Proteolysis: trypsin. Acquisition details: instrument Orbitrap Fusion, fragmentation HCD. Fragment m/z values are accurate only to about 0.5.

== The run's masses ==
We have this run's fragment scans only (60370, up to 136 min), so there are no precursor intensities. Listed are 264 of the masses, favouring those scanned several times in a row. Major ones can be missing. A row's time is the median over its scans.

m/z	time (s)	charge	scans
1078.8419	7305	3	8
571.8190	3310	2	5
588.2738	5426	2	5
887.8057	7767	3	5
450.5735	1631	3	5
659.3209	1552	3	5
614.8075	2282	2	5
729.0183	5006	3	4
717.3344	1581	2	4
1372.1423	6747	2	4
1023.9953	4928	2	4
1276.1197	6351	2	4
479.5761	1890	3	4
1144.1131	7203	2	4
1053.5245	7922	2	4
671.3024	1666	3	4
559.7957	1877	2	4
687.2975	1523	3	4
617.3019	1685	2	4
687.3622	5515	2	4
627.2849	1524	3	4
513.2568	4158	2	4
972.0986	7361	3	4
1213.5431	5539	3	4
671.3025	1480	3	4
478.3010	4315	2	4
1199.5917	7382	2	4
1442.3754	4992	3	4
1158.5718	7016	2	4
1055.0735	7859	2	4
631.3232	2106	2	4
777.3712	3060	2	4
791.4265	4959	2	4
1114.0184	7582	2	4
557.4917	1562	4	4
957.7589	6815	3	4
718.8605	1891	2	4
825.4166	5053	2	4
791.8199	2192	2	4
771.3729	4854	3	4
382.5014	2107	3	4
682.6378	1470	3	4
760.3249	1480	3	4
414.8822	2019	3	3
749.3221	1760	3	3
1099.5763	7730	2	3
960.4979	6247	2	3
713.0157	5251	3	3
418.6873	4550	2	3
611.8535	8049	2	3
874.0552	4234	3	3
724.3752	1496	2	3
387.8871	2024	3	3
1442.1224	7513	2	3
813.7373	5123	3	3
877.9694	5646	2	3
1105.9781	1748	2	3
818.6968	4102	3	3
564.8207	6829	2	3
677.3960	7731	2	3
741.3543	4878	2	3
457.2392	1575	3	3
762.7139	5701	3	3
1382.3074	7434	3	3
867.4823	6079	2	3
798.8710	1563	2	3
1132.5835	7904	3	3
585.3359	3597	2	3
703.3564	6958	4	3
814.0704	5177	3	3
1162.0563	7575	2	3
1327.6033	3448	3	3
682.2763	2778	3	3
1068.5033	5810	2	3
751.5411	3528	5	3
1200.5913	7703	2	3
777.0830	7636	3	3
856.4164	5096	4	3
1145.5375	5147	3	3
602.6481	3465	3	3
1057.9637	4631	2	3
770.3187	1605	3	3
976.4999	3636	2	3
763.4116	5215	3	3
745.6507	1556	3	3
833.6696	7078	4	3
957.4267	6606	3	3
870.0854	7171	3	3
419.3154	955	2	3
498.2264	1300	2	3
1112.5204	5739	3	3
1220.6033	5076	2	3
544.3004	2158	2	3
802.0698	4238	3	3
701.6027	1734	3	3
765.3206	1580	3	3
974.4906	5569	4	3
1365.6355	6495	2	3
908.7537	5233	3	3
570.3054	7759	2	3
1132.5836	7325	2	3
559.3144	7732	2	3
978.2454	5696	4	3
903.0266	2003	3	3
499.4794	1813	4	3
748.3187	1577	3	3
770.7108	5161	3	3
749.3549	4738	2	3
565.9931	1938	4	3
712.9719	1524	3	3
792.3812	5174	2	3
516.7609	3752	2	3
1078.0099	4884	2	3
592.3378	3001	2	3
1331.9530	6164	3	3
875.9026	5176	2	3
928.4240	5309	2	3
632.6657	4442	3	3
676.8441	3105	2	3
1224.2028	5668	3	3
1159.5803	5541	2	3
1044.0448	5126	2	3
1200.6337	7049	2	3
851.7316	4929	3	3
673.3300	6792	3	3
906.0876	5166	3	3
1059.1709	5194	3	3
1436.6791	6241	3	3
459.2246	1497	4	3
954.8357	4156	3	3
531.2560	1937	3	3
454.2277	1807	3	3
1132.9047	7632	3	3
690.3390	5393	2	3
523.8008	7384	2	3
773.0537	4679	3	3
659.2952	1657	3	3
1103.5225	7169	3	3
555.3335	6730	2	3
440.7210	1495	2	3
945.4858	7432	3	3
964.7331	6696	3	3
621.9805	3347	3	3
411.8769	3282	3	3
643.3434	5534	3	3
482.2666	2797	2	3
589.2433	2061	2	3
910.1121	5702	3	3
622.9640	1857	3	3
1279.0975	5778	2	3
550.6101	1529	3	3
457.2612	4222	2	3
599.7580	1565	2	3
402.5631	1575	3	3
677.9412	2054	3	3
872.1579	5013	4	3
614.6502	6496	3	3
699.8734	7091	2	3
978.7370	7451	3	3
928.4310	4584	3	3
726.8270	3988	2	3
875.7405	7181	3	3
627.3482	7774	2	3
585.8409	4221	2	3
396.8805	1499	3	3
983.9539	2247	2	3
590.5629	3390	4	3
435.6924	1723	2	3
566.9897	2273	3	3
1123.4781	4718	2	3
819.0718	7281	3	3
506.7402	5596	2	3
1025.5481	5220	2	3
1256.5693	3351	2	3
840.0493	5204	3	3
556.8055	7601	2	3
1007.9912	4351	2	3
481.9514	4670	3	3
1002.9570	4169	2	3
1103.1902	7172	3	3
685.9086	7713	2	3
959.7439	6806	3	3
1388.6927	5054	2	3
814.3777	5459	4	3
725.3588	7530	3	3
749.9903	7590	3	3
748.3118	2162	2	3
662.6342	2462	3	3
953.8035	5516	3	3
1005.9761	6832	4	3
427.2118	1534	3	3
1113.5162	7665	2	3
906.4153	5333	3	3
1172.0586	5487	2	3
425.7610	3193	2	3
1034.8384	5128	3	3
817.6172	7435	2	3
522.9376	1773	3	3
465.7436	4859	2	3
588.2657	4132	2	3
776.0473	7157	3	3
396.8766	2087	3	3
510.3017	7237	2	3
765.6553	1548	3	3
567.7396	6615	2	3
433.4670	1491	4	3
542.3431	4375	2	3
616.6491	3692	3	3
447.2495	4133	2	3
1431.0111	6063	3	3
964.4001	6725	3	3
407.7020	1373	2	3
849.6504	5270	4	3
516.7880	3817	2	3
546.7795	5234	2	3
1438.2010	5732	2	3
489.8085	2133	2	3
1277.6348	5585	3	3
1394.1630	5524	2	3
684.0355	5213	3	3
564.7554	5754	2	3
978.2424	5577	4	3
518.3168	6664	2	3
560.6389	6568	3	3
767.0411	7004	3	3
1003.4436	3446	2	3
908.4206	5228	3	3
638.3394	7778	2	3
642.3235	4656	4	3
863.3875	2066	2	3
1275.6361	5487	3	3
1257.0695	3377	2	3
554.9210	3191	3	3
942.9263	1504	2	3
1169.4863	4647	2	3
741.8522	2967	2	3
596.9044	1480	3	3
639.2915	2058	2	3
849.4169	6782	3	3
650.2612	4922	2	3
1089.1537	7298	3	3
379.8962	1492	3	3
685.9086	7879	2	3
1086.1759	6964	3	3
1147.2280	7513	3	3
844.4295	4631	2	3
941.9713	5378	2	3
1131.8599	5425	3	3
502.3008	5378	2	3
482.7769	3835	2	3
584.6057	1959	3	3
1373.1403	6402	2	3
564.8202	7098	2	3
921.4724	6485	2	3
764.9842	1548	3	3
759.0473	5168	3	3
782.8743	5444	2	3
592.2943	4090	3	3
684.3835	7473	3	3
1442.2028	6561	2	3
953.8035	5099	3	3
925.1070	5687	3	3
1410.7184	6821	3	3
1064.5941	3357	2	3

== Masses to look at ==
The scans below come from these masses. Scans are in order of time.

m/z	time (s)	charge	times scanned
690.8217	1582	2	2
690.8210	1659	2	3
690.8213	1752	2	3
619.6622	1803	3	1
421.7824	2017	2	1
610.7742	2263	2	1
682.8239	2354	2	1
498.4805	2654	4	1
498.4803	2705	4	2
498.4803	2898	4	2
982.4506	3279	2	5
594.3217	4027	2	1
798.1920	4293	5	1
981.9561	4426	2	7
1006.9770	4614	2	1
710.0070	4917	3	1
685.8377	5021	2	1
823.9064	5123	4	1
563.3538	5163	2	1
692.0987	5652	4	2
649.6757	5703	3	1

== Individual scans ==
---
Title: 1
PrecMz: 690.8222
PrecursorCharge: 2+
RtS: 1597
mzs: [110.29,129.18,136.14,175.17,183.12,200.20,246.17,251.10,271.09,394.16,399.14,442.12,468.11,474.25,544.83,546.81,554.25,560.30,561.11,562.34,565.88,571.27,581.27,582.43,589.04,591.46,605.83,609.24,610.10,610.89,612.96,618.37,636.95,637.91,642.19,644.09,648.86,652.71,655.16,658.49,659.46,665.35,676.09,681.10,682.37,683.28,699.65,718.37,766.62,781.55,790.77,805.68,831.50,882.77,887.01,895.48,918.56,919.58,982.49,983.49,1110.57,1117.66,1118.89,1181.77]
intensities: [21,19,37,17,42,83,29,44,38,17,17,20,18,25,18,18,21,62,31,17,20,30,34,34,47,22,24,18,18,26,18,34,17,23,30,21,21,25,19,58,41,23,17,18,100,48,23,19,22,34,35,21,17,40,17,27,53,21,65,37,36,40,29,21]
Candidate peptides:
1. AQAQSNVTQM(+15.99)MR [tentative]
2. AQAQSNVTQMM(+15.99)R [tentative]
Same sequence; the site is what is uncertain.
Identified fragments for the first candidate: 175.17 y_1, 183.12 b_2-17, 200.20 b_2, 271.09 b_3, 399.14 b_4, 581.27 y_4, 591.46 y_10^2, 665.35 y_5-17, 781.55 y_6, 895.48 y_7, 982.49 y_8, 983.49 y_8 M+1, 1110.57 y_9

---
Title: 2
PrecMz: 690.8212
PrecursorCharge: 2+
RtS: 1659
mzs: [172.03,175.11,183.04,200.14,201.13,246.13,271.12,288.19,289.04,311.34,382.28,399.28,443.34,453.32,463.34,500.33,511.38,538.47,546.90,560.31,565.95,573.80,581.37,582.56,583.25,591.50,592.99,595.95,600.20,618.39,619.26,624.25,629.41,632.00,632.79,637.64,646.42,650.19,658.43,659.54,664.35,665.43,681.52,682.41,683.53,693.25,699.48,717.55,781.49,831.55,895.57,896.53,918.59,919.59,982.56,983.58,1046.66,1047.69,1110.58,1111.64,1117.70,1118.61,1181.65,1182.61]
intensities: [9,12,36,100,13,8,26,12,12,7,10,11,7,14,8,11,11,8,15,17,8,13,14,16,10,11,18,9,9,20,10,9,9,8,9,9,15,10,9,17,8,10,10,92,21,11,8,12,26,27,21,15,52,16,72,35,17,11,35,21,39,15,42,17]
Candidate peptides:
1. AQAQSNVTQM(+15.99)MR [leaning]
2. AQAQSNVTQMM(+15.99)R [doubtful]
Same sequence; the site is what is uncertain.
Identified fragments for the first candidate: 175.11 y_1, 200.14 b_2, 271.12 b_3, 288.19 y_2-18, 382.28 b_4-17, 399.28 b_4, 453.32 y_3, 581.37 y_4, 583.25 b_6-17, 591.50 y_10^2, 664.35 y_5-18, 681.52 b_7-18, 699.48 b_7, 781.49 y_6, 895.57 y_7, 896.53 y_7 M+1, 982.56 y_8, 983.58 y_8 M+1, 1110.58 y_9, 1111.64 y_9 M+1, 1181.65 y_10, 1182.61 y_10 M+1

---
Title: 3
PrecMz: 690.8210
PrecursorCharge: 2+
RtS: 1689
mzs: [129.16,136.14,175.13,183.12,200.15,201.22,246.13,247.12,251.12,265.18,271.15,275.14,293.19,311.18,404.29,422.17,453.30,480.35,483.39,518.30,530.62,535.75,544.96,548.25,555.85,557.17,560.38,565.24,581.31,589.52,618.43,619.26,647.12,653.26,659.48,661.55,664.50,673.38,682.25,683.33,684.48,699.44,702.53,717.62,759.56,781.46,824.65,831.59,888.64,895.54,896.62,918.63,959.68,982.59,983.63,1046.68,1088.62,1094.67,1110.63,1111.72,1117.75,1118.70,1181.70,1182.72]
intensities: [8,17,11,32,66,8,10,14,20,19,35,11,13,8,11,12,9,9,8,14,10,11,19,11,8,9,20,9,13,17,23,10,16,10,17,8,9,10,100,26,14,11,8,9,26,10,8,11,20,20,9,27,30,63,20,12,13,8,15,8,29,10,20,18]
Candidate peptides:
1. AQAQSNVTQMM(+15.99)R [tentative]
2. AQAQSNVTQM(+15.99)MR [tentative]
Same sequence; the site is what is uncertain.
Identified fragments for the first candidate: 175.13 y_1, 183.12 b_2-17, 200.15 b_2, 271.15 b_3, 453.30 y_3, 555.85 y_9^2, 581.31 y_4, 682.25 prec-18^2, 699.44 b_7, 781.46 y_6, 895.54 y_7, 896.62 y_7 M+1, 982.59 y_8, 983.63 y_8 M+1, 1110.63 y_9, 1111.72 y_9 M+1, 1181.70 y_10, 1182.72 y_10 M+1

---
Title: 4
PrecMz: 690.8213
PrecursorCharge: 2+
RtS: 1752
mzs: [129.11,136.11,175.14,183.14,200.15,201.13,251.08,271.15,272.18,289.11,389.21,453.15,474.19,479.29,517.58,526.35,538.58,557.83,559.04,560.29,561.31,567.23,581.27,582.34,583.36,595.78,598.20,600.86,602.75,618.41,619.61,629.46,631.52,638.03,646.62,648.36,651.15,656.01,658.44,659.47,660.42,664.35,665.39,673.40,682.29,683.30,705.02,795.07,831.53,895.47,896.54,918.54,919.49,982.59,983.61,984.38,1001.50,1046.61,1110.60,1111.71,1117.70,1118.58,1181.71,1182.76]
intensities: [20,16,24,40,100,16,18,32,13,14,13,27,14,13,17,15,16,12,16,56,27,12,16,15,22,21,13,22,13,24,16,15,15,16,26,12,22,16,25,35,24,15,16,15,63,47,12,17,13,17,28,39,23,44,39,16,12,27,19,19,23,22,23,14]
Candidate peptides:
1. AQAQSNVTQM(+15.99)MR [leaning]
2. AQAQSNVTQMM(+15.99)R [doubtful]
Same sequence; the site is what is uncertain.
Identified fragments for the first candidate: 175.14 y_1, 183.14 b_2-17, 200.15 b_2, 271.15 b_3, 289.11 y_2-17, 453.15 y_3, 581.27 y_4, 583.36 b_6-17, 664.35 y_5-18, 895.47 y_7, 982.59 y_8, 1110.60 y_9, 1181.71 y_10, 1182.76 y_10 M+1

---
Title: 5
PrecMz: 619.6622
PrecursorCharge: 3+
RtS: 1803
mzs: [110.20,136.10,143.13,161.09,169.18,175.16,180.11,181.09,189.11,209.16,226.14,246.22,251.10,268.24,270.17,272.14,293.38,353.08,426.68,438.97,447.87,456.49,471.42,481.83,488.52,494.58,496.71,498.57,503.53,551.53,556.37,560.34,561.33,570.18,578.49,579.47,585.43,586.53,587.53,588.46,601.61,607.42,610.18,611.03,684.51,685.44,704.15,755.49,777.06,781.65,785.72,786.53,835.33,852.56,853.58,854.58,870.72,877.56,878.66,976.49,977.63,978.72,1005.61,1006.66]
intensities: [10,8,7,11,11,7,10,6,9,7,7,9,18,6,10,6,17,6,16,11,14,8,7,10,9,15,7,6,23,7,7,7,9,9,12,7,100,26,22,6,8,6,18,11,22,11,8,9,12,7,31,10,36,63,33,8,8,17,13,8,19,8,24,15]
Candidate peptides: no confident match

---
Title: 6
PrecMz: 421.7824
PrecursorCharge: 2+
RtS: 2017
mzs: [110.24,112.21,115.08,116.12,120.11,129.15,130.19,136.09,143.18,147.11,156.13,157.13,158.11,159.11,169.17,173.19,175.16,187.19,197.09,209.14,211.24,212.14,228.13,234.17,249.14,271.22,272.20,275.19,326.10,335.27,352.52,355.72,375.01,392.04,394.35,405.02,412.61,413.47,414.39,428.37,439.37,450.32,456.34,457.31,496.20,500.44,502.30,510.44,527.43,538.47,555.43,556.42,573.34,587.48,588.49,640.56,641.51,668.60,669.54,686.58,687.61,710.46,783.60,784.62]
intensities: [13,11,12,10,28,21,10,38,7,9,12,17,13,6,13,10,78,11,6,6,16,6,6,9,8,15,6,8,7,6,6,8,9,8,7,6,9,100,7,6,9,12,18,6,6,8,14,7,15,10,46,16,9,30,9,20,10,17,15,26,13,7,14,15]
Candidate peptides:
1. RVSLVLR [confident]
Identified fragments: 129.15 a_1, 157.13 y_1-18, 175.16 y_1, 271.22 y_2-17, 428.37 a_4, 439.37 b_4-17, 456.34 b_4, 457.31 b_4 M+1, 500.44 y_4, 527.43 a_5, 538.47 b_5-17, 555.43 b_5, 556.42 b_5 M+1, 587.48 y_5, 588.49 y_5 M+1, 640.56 a_6, 668.60 b_6, 686.58 y_6, 687.61 y_6 M+1

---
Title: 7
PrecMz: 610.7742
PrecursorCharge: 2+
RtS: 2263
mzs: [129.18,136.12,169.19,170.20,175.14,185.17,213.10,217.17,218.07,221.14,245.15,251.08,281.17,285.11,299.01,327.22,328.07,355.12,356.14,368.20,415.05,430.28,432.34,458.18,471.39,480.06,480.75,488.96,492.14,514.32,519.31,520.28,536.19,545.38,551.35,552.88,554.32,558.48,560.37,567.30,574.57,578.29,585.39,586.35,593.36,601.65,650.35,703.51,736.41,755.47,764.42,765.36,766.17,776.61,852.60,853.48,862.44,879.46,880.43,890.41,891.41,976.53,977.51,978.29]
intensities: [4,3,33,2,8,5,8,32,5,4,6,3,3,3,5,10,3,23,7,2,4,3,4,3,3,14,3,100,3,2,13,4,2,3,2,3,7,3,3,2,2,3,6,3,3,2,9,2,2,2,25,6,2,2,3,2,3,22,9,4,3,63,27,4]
Candidate peptides:
1. LMPDNMSQER [confident]
Identified fragments: 175.14 y_1, 217.17 a_2, 245.15 b_2, 432.34 y_3, 488.96 y_8^2, 519.31 y_4, 520.28 y_4 M+1, 650.35 y_5, 764.42 y_6, 765.36 y_6 M+1, 862.44 y_7-17, 879.46 y_7, 880.43 y_7 M+1, 976.53 y_8, 977.51 y_8 M+1

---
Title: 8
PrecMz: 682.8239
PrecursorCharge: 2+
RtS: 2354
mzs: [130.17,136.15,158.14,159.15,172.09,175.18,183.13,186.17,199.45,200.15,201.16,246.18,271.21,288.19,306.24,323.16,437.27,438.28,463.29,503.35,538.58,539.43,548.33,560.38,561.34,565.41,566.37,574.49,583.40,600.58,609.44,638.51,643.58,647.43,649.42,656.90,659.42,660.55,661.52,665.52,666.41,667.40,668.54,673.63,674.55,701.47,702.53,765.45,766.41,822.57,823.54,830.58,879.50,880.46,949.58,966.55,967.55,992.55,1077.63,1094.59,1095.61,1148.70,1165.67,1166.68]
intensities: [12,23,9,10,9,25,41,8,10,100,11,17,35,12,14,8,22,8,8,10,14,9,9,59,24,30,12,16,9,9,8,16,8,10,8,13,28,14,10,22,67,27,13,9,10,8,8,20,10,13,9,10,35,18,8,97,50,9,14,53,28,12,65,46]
Candidate peptides:
1. AQAQSNVTQMMR [confident]
Identified fragments: 158.14 y_1-17, 172.09 a_2, 175.18 y_1, 183.13 b_2-17, 200.15 b_2, 271.21 b_3, 288.19 y_2-18, 306.24 y_2, 437.27 y_3, 438.28 y_3 M+1, 565.41 y_4, 566.37 y_4 M+1, 583.40 y_10^2 or b_6-17, 647.43 y_11^2, 649.42 y_5-17, 666.41 y_5, 667.40 y_5 M+1, 765.45 y_6, 766.41 y_6 M+1, 879.50 y_7, 880.46 y_7 M+1, 949.58 y_8-17, 966.55 y_8, 967.55 y_8 M+1, 1094.59 y_9, 1095.61 y_9 M+1, 1165.67 y_10, 1166.68 y_10 M+1

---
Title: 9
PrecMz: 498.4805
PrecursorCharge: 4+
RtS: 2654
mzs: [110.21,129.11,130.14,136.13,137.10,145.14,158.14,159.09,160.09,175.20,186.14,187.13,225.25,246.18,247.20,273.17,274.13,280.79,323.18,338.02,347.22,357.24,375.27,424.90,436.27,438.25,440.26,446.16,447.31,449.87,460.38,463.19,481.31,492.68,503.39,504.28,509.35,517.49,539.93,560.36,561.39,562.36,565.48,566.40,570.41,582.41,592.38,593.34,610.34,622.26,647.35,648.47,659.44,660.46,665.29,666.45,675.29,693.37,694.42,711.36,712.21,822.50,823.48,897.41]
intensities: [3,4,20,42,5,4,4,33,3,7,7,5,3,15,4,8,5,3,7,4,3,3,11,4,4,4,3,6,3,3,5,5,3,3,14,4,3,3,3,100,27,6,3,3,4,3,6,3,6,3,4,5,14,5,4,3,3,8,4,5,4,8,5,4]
Candidate peptides:
1. NAHS(+27.99)ATTWSGQYVGGAEAR [tentative]
2. NAHSAT(+27.99)TWSGQYVGGAEAR [doubtful]
3. NAHSATT(+27.99)WSGQYVGGAEAR [doubtful]
Same sequence; the site is what is uncertain.
Identified fragments for the first candidate: 110.21 immonium H, 136.13 immonium Y, 159.09 immonium W, 175.20 y_1, 186.14 b_2, 246.18 y_2, 323.18 b_3, 357.24 y_3-18, 375.27 y_3, 438.25 b_4, 503.39 y_5, 509.35 b_5, 560.36 y_6, 561.39 y_6 M+1, 610.34 b_6, 659.44 y_7, 660.46 y_7 M+1, 693.37 b_7-18, 711.36 b_7, 822.50 y_8, 823.48 y_8 M+1, 897.41 b_8

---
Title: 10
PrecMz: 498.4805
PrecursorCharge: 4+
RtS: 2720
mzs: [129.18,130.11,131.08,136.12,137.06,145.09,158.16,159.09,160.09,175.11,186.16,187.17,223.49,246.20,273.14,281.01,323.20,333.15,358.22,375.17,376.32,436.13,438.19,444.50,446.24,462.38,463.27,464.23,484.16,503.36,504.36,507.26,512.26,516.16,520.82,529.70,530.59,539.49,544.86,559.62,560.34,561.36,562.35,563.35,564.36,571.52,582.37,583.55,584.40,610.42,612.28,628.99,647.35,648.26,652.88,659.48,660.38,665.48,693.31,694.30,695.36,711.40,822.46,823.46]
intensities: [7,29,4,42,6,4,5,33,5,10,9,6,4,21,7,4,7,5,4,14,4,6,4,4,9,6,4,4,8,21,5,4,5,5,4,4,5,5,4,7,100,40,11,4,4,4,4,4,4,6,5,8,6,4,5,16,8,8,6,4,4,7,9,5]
Candidate peptides:
1. NAHSATT(+27.99)WSGQYVGGAEAR [tentative]
2. NAHS(+27.99)ATTWSGQYVGGAEAR [doubtful]
3. NAHSAT(+27.99)TWSGQYVGGAEAR [doubtful]
4. NAHSATTWS(+27.99)GQYVGGAEAR [doubtful]
Same sequence; the site is what is uncertain.
Identified fragments for the first candidate: 136.12 immonium Y, 159.09 immonium W, 175.11 y_1, 186.16 b_2, 246.20 y_2, 323.20 b_3, 358.22 y_3-17, 375.17 y_3, 376.32 y_3 M+1, 446.24 y_4, 484.16 b_9-18^2 or b_9-17^2, 503.36 y_5, 560.34 y_6, 561.36 y_6 M+1, 582.37 b_6, 659.48 y_7, 660.38 y_7 M+1, 693.31 b_7-18, 711.40 b_7, 822.46 y_8, 823.46 y_8 M+1

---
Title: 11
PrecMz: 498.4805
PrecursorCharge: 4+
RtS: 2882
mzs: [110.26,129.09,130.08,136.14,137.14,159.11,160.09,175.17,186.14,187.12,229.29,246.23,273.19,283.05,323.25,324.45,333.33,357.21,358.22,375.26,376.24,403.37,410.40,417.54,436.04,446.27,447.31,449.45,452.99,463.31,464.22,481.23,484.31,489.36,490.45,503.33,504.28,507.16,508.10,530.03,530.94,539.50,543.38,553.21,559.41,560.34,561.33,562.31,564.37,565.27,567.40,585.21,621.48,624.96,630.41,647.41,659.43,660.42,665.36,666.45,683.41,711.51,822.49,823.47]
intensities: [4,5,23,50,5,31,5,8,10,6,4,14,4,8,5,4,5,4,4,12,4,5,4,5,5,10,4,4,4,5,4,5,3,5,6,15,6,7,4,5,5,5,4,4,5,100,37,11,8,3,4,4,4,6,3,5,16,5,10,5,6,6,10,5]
Candidate peptides: no reliable match

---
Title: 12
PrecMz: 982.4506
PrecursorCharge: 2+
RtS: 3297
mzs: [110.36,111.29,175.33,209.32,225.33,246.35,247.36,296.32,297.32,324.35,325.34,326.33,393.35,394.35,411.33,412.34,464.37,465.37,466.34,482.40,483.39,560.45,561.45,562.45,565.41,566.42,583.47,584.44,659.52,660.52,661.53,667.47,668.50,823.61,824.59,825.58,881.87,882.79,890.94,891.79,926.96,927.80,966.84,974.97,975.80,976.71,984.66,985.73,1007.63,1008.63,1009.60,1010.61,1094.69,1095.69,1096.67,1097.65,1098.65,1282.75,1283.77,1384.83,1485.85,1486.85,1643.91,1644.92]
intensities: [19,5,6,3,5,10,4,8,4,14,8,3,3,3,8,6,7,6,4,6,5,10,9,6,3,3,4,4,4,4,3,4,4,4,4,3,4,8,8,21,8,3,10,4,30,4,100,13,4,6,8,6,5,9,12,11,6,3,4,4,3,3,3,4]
Candidate peptides:
1. N(+0.98)AHSATTWSGQYVGGAEAR [tentative]
Identified fragments: 110.36 immonium H, 175.33 y_1, 246.35 y_2, 296.32 a_3, 324.35 b_3, 393.35 b_4-18, 411.33 b_4, 464.37 b_5-18, 482.40 b_5, 560.45 y_6, 565.41 b_6-18, 566.42 b_6-17, 583.47 b_6, 659.52 y_7, 667.47 b_7-17, 1007.63 y_10, 1094.69 y_11

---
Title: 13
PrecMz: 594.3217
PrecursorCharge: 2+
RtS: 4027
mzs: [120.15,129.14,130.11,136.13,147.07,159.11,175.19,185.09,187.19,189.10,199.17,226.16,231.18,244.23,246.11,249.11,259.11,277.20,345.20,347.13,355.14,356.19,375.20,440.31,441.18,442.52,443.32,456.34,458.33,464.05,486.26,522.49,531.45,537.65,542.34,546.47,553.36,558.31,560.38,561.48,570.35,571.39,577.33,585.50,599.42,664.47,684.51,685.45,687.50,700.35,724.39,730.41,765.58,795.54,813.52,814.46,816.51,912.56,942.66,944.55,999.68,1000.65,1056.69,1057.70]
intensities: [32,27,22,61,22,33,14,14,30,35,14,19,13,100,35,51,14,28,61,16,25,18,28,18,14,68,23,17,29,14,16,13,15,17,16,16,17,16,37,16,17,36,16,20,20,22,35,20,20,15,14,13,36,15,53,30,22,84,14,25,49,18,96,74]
Candidate peptides:
1. MGGEELILTPK [confident]
Identified fragments: 129.14 y_1-18, 147.07 y_1, 189.10 b_2, 226.16 y_2-18, 244.23 y_2, 246.11 b_3, 345.20 y_3, 347.13 a_4, 375.20 b_4, 440.31 y_4-18, 458.33 y_4, 486.26 b_5-18, 553.36 y_5-18, 571.39 y_5, 585.50 prec-18^2, 684.51 y_6, 685.45 y_6 M+1, 730.41 b_7, 795.54 y_7-18, 813.52 y_7, 814.46 y_7 M+1, 942.66 y_8, 944.55 b_9, 999.68 y_9, 1000.65 y_9 M+1, 1056.69 y_10, 1057.70 y_10 M+1

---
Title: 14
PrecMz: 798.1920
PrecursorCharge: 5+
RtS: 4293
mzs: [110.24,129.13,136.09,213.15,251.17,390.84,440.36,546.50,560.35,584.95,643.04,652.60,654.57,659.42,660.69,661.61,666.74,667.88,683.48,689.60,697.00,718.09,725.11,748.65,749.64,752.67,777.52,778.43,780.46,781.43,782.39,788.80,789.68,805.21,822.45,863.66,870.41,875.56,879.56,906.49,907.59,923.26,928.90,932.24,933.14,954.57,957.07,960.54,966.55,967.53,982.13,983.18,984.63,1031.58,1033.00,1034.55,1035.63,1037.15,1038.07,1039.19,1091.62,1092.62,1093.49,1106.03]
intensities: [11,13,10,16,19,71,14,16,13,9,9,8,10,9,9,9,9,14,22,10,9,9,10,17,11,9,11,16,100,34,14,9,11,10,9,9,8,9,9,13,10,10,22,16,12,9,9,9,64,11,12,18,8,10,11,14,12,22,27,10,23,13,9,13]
Candidate peptides:
1. HLESFYEKPPPGLIKEDETKPEDCIPDVPGNEHAR [fairly confident]
Identified fragments: 136.09 immonium Y, 251.17 b_2, 390.84 y_7^2, 440.36 y_8^2, 546.50 y_10^2, 654.57 y_12^2 or b_11-18^2, 683.48 y_6, 748.65 b_13^2, 777.52 b_6, 780.46 y_7, 781.43 y_7 M+1, 805.21 b_14^2, 879.56 y_8, 906.49 b_7, 966.55 b_25^3, 982.13 b_17-18^2, 1034.55 b_8, 1035.63 b_8 M+1, 1091.62 y_10, 1092.62 y_10 M+1, 1106.03 b_19^2

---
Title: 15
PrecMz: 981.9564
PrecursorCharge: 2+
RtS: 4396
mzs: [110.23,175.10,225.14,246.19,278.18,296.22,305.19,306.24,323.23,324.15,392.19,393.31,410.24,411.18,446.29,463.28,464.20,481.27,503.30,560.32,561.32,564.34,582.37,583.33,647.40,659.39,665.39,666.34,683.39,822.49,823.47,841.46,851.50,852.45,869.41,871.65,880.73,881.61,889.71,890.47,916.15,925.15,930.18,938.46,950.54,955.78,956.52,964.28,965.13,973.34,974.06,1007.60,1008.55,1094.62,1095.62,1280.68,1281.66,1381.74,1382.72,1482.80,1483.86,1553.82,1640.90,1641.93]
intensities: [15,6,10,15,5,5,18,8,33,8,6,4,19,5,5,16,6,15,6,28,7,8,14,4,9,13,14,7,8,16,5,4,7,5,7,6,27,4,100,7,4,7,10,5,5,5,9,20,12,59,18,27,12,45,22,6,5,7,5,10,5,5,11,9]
Candidate peptides:
1. NAHSATTWSGQYVGGAEAR [confident]
Identified fragments: 110.23 immonium H, 175.10 y_1, 246.19 y_2, 305.19 b_3-18, 323.23 b_3, 392.19 b_4-18, 410.24 b_4, 411.18 b_4 M+1, 446.29 y_4, 463.28 b_5-18, 481.27 b_5, 503.30 y_5, 560.32 y_6, 561.32 y_6 M+1, 564.34 b_6-18, 582.37 b_6, 583.33 b_6 M+1, 659.39 y_7, 665.39 b_7-18, 683.39 b_7, 822.49 y_8, 823.47 y_8 M+1, 841.46 a_8, 851.50 b_8-18, 869.41 b_8, 880.73 y_17-18^2, 889.71 y_17^2, 916.15 y_18-18^2, 925.15 y_18^2, 938.46 b_9-18, 950.54 y_9, 956.52 b_9, 973.34 prec-18^2, 1007.60 y_10, 1008.55 y_10 M+1, 1094.62 y_11, 1095.62 y_11 M+1, 1280.68 y_12, 1281.66 y_12 M+1, 1381.74 y_13, 1382.72 y_13 M+1, 1482.80 y_14, 1483.86 y_14 M+1, 1553.82 y_15, 1640.90 y_16, 1641.93 y_16 M+1

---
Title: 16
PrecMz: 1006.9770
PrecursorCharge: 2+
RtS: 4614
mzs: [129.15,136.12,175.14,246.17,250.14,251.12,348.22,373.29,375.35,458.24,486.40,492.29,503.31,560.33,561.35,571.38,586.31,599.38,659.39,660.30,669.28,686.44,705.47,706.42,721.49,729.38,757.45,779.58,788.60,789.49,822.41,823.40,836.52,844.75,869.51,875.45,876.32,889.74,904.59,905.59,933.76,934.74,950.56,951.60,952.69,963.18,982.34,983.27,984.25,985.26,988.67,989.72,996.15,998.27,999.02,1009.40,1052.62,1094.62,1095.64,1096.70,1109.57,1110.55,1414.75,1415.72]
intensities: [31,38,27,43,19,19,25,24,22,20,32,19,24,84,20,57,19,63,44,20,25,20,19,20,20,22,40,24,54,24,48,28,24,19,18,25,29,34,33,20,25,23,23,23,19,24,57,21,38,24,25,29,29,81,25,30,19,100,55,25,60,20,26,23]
Candidate peptides:
1. KEDLISAFGTDDQTEICK [fairly confident]
Identified fragments: 129.15 y_1-18, 250.14 y_2, 373.29 b_3, 458.24 a_4, 486.40 b_4, 492.29 y_4, 571.38 a_5, 599.38 b_5, 686.44 b_6, 721.49 y_6, 757.45 b_7, 836.52 y_7, 869.51 y_16-18^2, 904.59 b_8, 905.59 b_8 M+1, 951.60 y_8, 998.27 prec-18^2, 1052.62 y_9, 1109.57 y_10, 1110.55 y_10 M+1, 1414.75 y_13, 1415.72 y_13 M+1

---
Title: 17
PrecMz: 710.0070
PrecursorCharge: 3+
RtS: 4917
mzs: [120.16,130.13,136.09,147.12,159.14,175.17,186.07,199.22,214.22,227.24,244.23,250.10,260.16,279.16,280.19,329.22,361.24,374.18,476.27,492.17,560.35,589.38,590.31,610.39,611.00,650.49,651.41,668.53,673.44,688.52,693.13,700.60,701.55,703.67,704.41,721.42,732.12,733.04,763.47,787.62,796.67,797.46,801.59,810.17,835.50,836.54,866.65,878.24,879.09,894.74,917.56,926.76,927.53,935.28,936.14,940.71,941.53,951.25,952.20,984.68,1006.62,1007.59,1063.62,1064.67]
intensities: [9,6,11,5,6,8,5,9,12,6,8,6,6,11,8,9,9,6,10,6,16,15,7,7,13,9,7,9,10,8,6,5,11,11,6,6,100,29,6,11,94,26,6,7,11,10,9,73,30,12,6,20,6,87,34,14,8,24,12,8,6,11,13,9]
Candidate peptides:
1. GCVNYEGADRVEFVIETAR [fairly confident]
Identified fragments: 120.16 immonium F, 136.09 immonium Y, 175.17 y_1, 260.16 b_3, 329.22 y_3-18, 374.18 b_4, 476.27 y_4, 589.38 y_5, 590.31 y_5 M+1, 610.39 y_10^2, 688.52 y_6, 703.67 y_12^2, 732.12 y_13^2, 787.62 y_14-18^2, 796.67 y_14^2, 835.50 y_7, 878.24 y_15^2, 935.28 y_16^2, 984.68 y_17^2, 1063.62 y_9, 1064.67 y_9 M+1

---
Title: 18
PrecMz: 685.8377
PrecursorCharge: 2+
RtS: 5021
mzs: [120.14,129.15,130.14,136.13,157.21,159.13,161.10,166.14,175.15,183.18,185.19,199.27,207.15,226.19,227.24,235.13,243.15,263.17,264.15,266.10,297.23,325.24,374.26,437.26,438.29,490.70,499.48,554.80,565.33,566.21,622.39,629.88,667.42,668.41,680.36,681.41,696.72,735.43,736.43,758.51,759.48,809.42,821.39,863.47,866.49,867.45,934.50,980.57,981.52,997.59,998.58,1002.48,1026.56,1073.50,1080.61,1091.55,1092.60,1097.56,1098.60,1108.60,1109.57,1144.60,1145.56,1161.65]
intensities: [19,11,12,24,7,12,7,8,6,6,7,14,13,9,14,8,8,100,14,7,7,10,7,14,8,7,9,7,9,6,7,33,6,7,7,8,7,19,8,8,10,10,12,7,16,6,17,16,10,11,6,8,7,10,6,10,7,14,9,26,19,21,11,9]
Candidate peptides:
1. WLHQGLMNQPF [confident]
Identified fragments: 120.14 immonium F, 166.14 y_1, 263.17 y_2, 374.26 y_3-17, 437.26 b_3, 554.80 b_9^2, 565.33 b_4, 622.39 b_5, 735.43 b_6, 736.43 b_6 M+1, 866.49 b_7, 867.45 b_7 M+1, 934.50 y_8, 980.57 b_8, 981.52 b_8 M+1, 1080.61 a_9, 1091.55 b_9-17, 1092.60 b_9-17 M+1, 1108.60 b_9, 1109.57 b_9 M+1

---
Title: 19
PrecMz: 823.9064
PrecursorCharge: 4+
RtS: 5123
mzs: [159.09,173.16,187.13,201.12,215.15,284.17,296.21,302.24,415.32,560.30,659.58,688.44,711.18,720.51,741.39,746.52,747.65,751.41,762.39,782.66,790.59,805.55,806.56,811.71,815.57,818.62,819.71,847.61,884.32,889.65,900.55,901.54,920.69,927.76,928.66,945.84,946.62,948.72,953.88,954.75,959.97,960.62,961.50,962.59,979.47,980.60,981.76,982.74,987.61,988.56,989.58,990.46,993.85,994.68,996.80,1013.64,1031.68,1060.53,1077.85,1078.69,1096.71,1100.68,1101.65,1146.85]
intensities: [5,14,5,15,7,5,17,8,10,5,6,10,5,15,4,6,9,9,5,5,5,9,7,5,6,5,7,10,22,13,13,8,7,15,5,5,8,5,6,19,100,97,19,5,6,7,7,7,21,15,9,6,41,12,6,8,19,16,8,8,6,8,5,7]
Candidate peptides:
1. LSLTPMGTQAHEWFQAHQQISPDLANSQR selected as M+1 [confident]
Identified fragments: 159.09 immonium W, 173.16 a_2, 201.12 b_2, 296.21 b_3-18, 415.32 b_4, 688.44 y_6, 747.65 y_13^2, 900.55 y_8, 920.69 y_16^2, 927.76 y_24^3, 987.61 y_9, 988.56 y_9 M+1, 993.85 y_26^3, 1013.64 y_17^2, 1060.53 y_28^3, 1096.71 b_19^2, 1100.68 y_10, 1101.65 y_10 M+1, 1146.85 y_19^2

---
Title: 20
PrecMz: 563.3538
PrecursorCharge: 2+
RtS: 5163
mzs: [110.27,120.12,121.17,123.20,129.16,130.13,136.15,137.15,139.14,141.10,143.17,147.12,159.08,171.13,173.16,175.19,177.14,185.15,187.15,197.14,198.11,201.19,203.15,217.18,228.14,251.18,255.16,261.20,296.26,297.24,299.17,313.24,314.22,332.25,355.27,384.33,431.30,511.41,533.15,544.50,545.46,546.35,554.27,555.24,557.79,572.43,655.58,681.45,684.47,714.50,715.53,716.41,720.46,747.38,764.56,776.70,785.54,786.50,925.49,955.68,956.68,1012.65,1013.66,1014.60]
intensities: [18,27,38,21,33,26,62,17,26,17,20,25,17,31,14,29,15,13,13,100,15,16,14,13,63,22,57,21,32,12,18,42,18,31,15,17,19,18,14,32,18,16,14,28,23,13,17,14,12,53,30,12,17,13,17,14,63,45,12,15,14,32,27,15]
Candidate peptides:
1. LGGLAGLLVANK [confident]
Identified fragments: 129.16 y_1-18, 143.17 a_2, 147.12 y_1, 171.13 b_2, 228.14 b_3, 261.20 y_2, 313.24 a_4, 332.25 y_3, 384.33 a_5, 431.30 y_4, 544.50 y_5, 714.50 y_7, 715.53 y_7 M+1, 785.54 y_8, 955.68 y_10, 1012.65 y_11

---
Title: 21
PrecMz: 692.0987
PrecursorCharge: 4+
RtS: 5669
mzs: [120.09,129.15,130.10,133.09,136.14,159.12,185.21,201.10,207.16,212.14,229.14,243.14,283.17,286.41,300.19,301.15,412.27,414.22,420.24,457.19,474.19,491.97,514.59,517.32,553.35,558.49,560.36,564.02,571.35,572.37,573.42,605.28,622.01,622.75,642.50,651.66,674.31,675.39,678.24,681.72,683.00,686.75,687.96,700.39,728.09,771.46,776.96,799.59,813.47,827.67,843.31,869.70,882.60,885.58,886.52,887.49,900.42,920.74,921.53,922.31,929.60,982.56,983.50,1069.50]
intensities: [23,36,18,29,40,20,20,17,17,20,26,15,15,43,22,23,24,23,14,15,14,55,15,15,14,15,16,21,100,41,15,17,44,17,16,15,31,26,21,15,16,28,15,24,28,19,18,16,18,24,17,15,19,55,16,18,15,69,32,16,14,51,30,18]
Candidate peptides:
1. EALEKAEEAGVDLVEISPNAEPPVCR [fairly confident]
Identified fragments: 201.10 b_2, 286.41 b_5^2 or y_5^2, 474.19 y_4, 491.97 y_9^2, 553.35 b_5-18 or y_5-18, 571.35 y_5 or b_5, 622.01 b_12^2, 642.50 b_6, 700.39 y_6, 728.09 b_14^2, 771.46 y_7 or b_7, 869.70 y_16^2, 885.58 y_8, 886.52 y_8 M+1, 900.42 b_8, 982.56 y_9, 983.50 y_9 M+1, 1069.50 y_10

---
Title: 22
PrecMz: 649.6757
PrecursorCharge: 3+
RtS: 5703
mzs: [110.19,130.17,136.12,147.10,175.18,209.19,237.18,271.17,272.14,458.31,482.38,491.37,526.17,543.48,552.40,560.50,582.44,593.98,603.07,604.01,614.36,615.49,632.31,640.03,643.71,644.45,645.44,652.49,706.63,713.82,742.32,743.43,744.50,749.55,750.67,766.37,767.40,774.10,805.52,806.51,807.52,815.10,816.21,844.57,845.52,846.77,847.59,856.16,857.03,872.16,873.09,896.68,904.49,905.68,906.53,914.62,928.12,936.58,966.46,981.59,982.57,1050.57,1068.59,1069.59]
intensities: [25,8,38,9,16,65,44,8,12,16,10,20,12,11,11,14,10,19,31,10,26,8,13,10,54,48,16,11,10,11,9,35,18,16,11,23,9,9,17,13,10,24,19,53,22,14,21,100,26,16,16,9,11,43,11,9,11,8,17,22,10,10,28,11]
Candidate peptides:
1. HVGELDDISHTVWGIIR [confident]
Identified fragments: 175.18 y_1, 209.19 a_2, 237.18 b_2, 271.17 y_2-17, 458.31 y_4, 491.37 y_8^2, 543.48 b_10-18^2, 552.40 b_10^2, 593.98 b_11-18^2, 603.07 b_11^2, 643.71 prec-18^3, 644.45 y_5, 645.44 y_5 M+1, 652.49 b_12^2, 706.63 y_12^2, 743.43 y_6, 744.50 y_6 M+1, 766.37 b_7, 767.40 b_7 M+1, 774.10 b_14^2, 844.57 y_7, 845.52 y_7 M+1, 856.16 y_15^2, 905.68 y_16^2, 966.46 b_9, 981.59 y_8, 982.57 y_8 M+1, 1068.59 y_9, 1069.59 y_9 M+1

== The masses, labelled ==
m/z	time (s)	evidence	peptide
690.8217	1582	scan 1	AQAQSNVTQM(+15.99)MR (site uncertain)
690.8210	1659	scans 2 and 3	AQAQSNVTQM(+15.99)MR (site uncertain)
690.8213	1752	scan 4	AQAQSNVTQM(+15.99)MR (site uncertain)
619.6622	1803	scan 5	unassigned
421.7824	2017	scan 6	RVSLVLR
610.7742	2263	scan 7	LMPDNMSQER
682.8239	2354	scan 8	AQAQSNVTQMMR
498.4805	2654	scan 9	NAHS(+27.99)ATTWSGQYVGGAEAR (site uncertain)
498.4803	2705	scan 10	NAHSATT(+27.99)WSGQYVGGAEAR (site uncertain)
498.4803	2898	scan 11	unassigned
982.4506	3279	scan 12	N(+0.98)AHSATTWSGQYVGGAEAR (only a guess)
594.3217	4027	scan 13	MGGEELILTPK
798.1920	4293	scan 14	HLESFYEKPPPGLIKEDETKPEDCIPDVPGNEHAR
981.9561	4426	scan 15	NAHSATTWSGQYVGGAEAR
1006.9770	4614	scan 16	KEDLISAFGTDDQTEICK
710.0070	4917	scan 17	GCVNYEGADRVEFVIETAR
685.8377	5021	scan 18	WLHQGLMNQPF
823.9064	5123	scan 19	LSLTPMGTQAHEWFQAHQQISPDLANSQR selected as M+1
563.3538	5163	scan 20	LGGLAGLLVANK
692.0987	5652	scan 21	EALEKAEEAGVDLVEISPNAEPPVCR
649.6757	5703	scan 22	HVGELDDISHTVWGIIR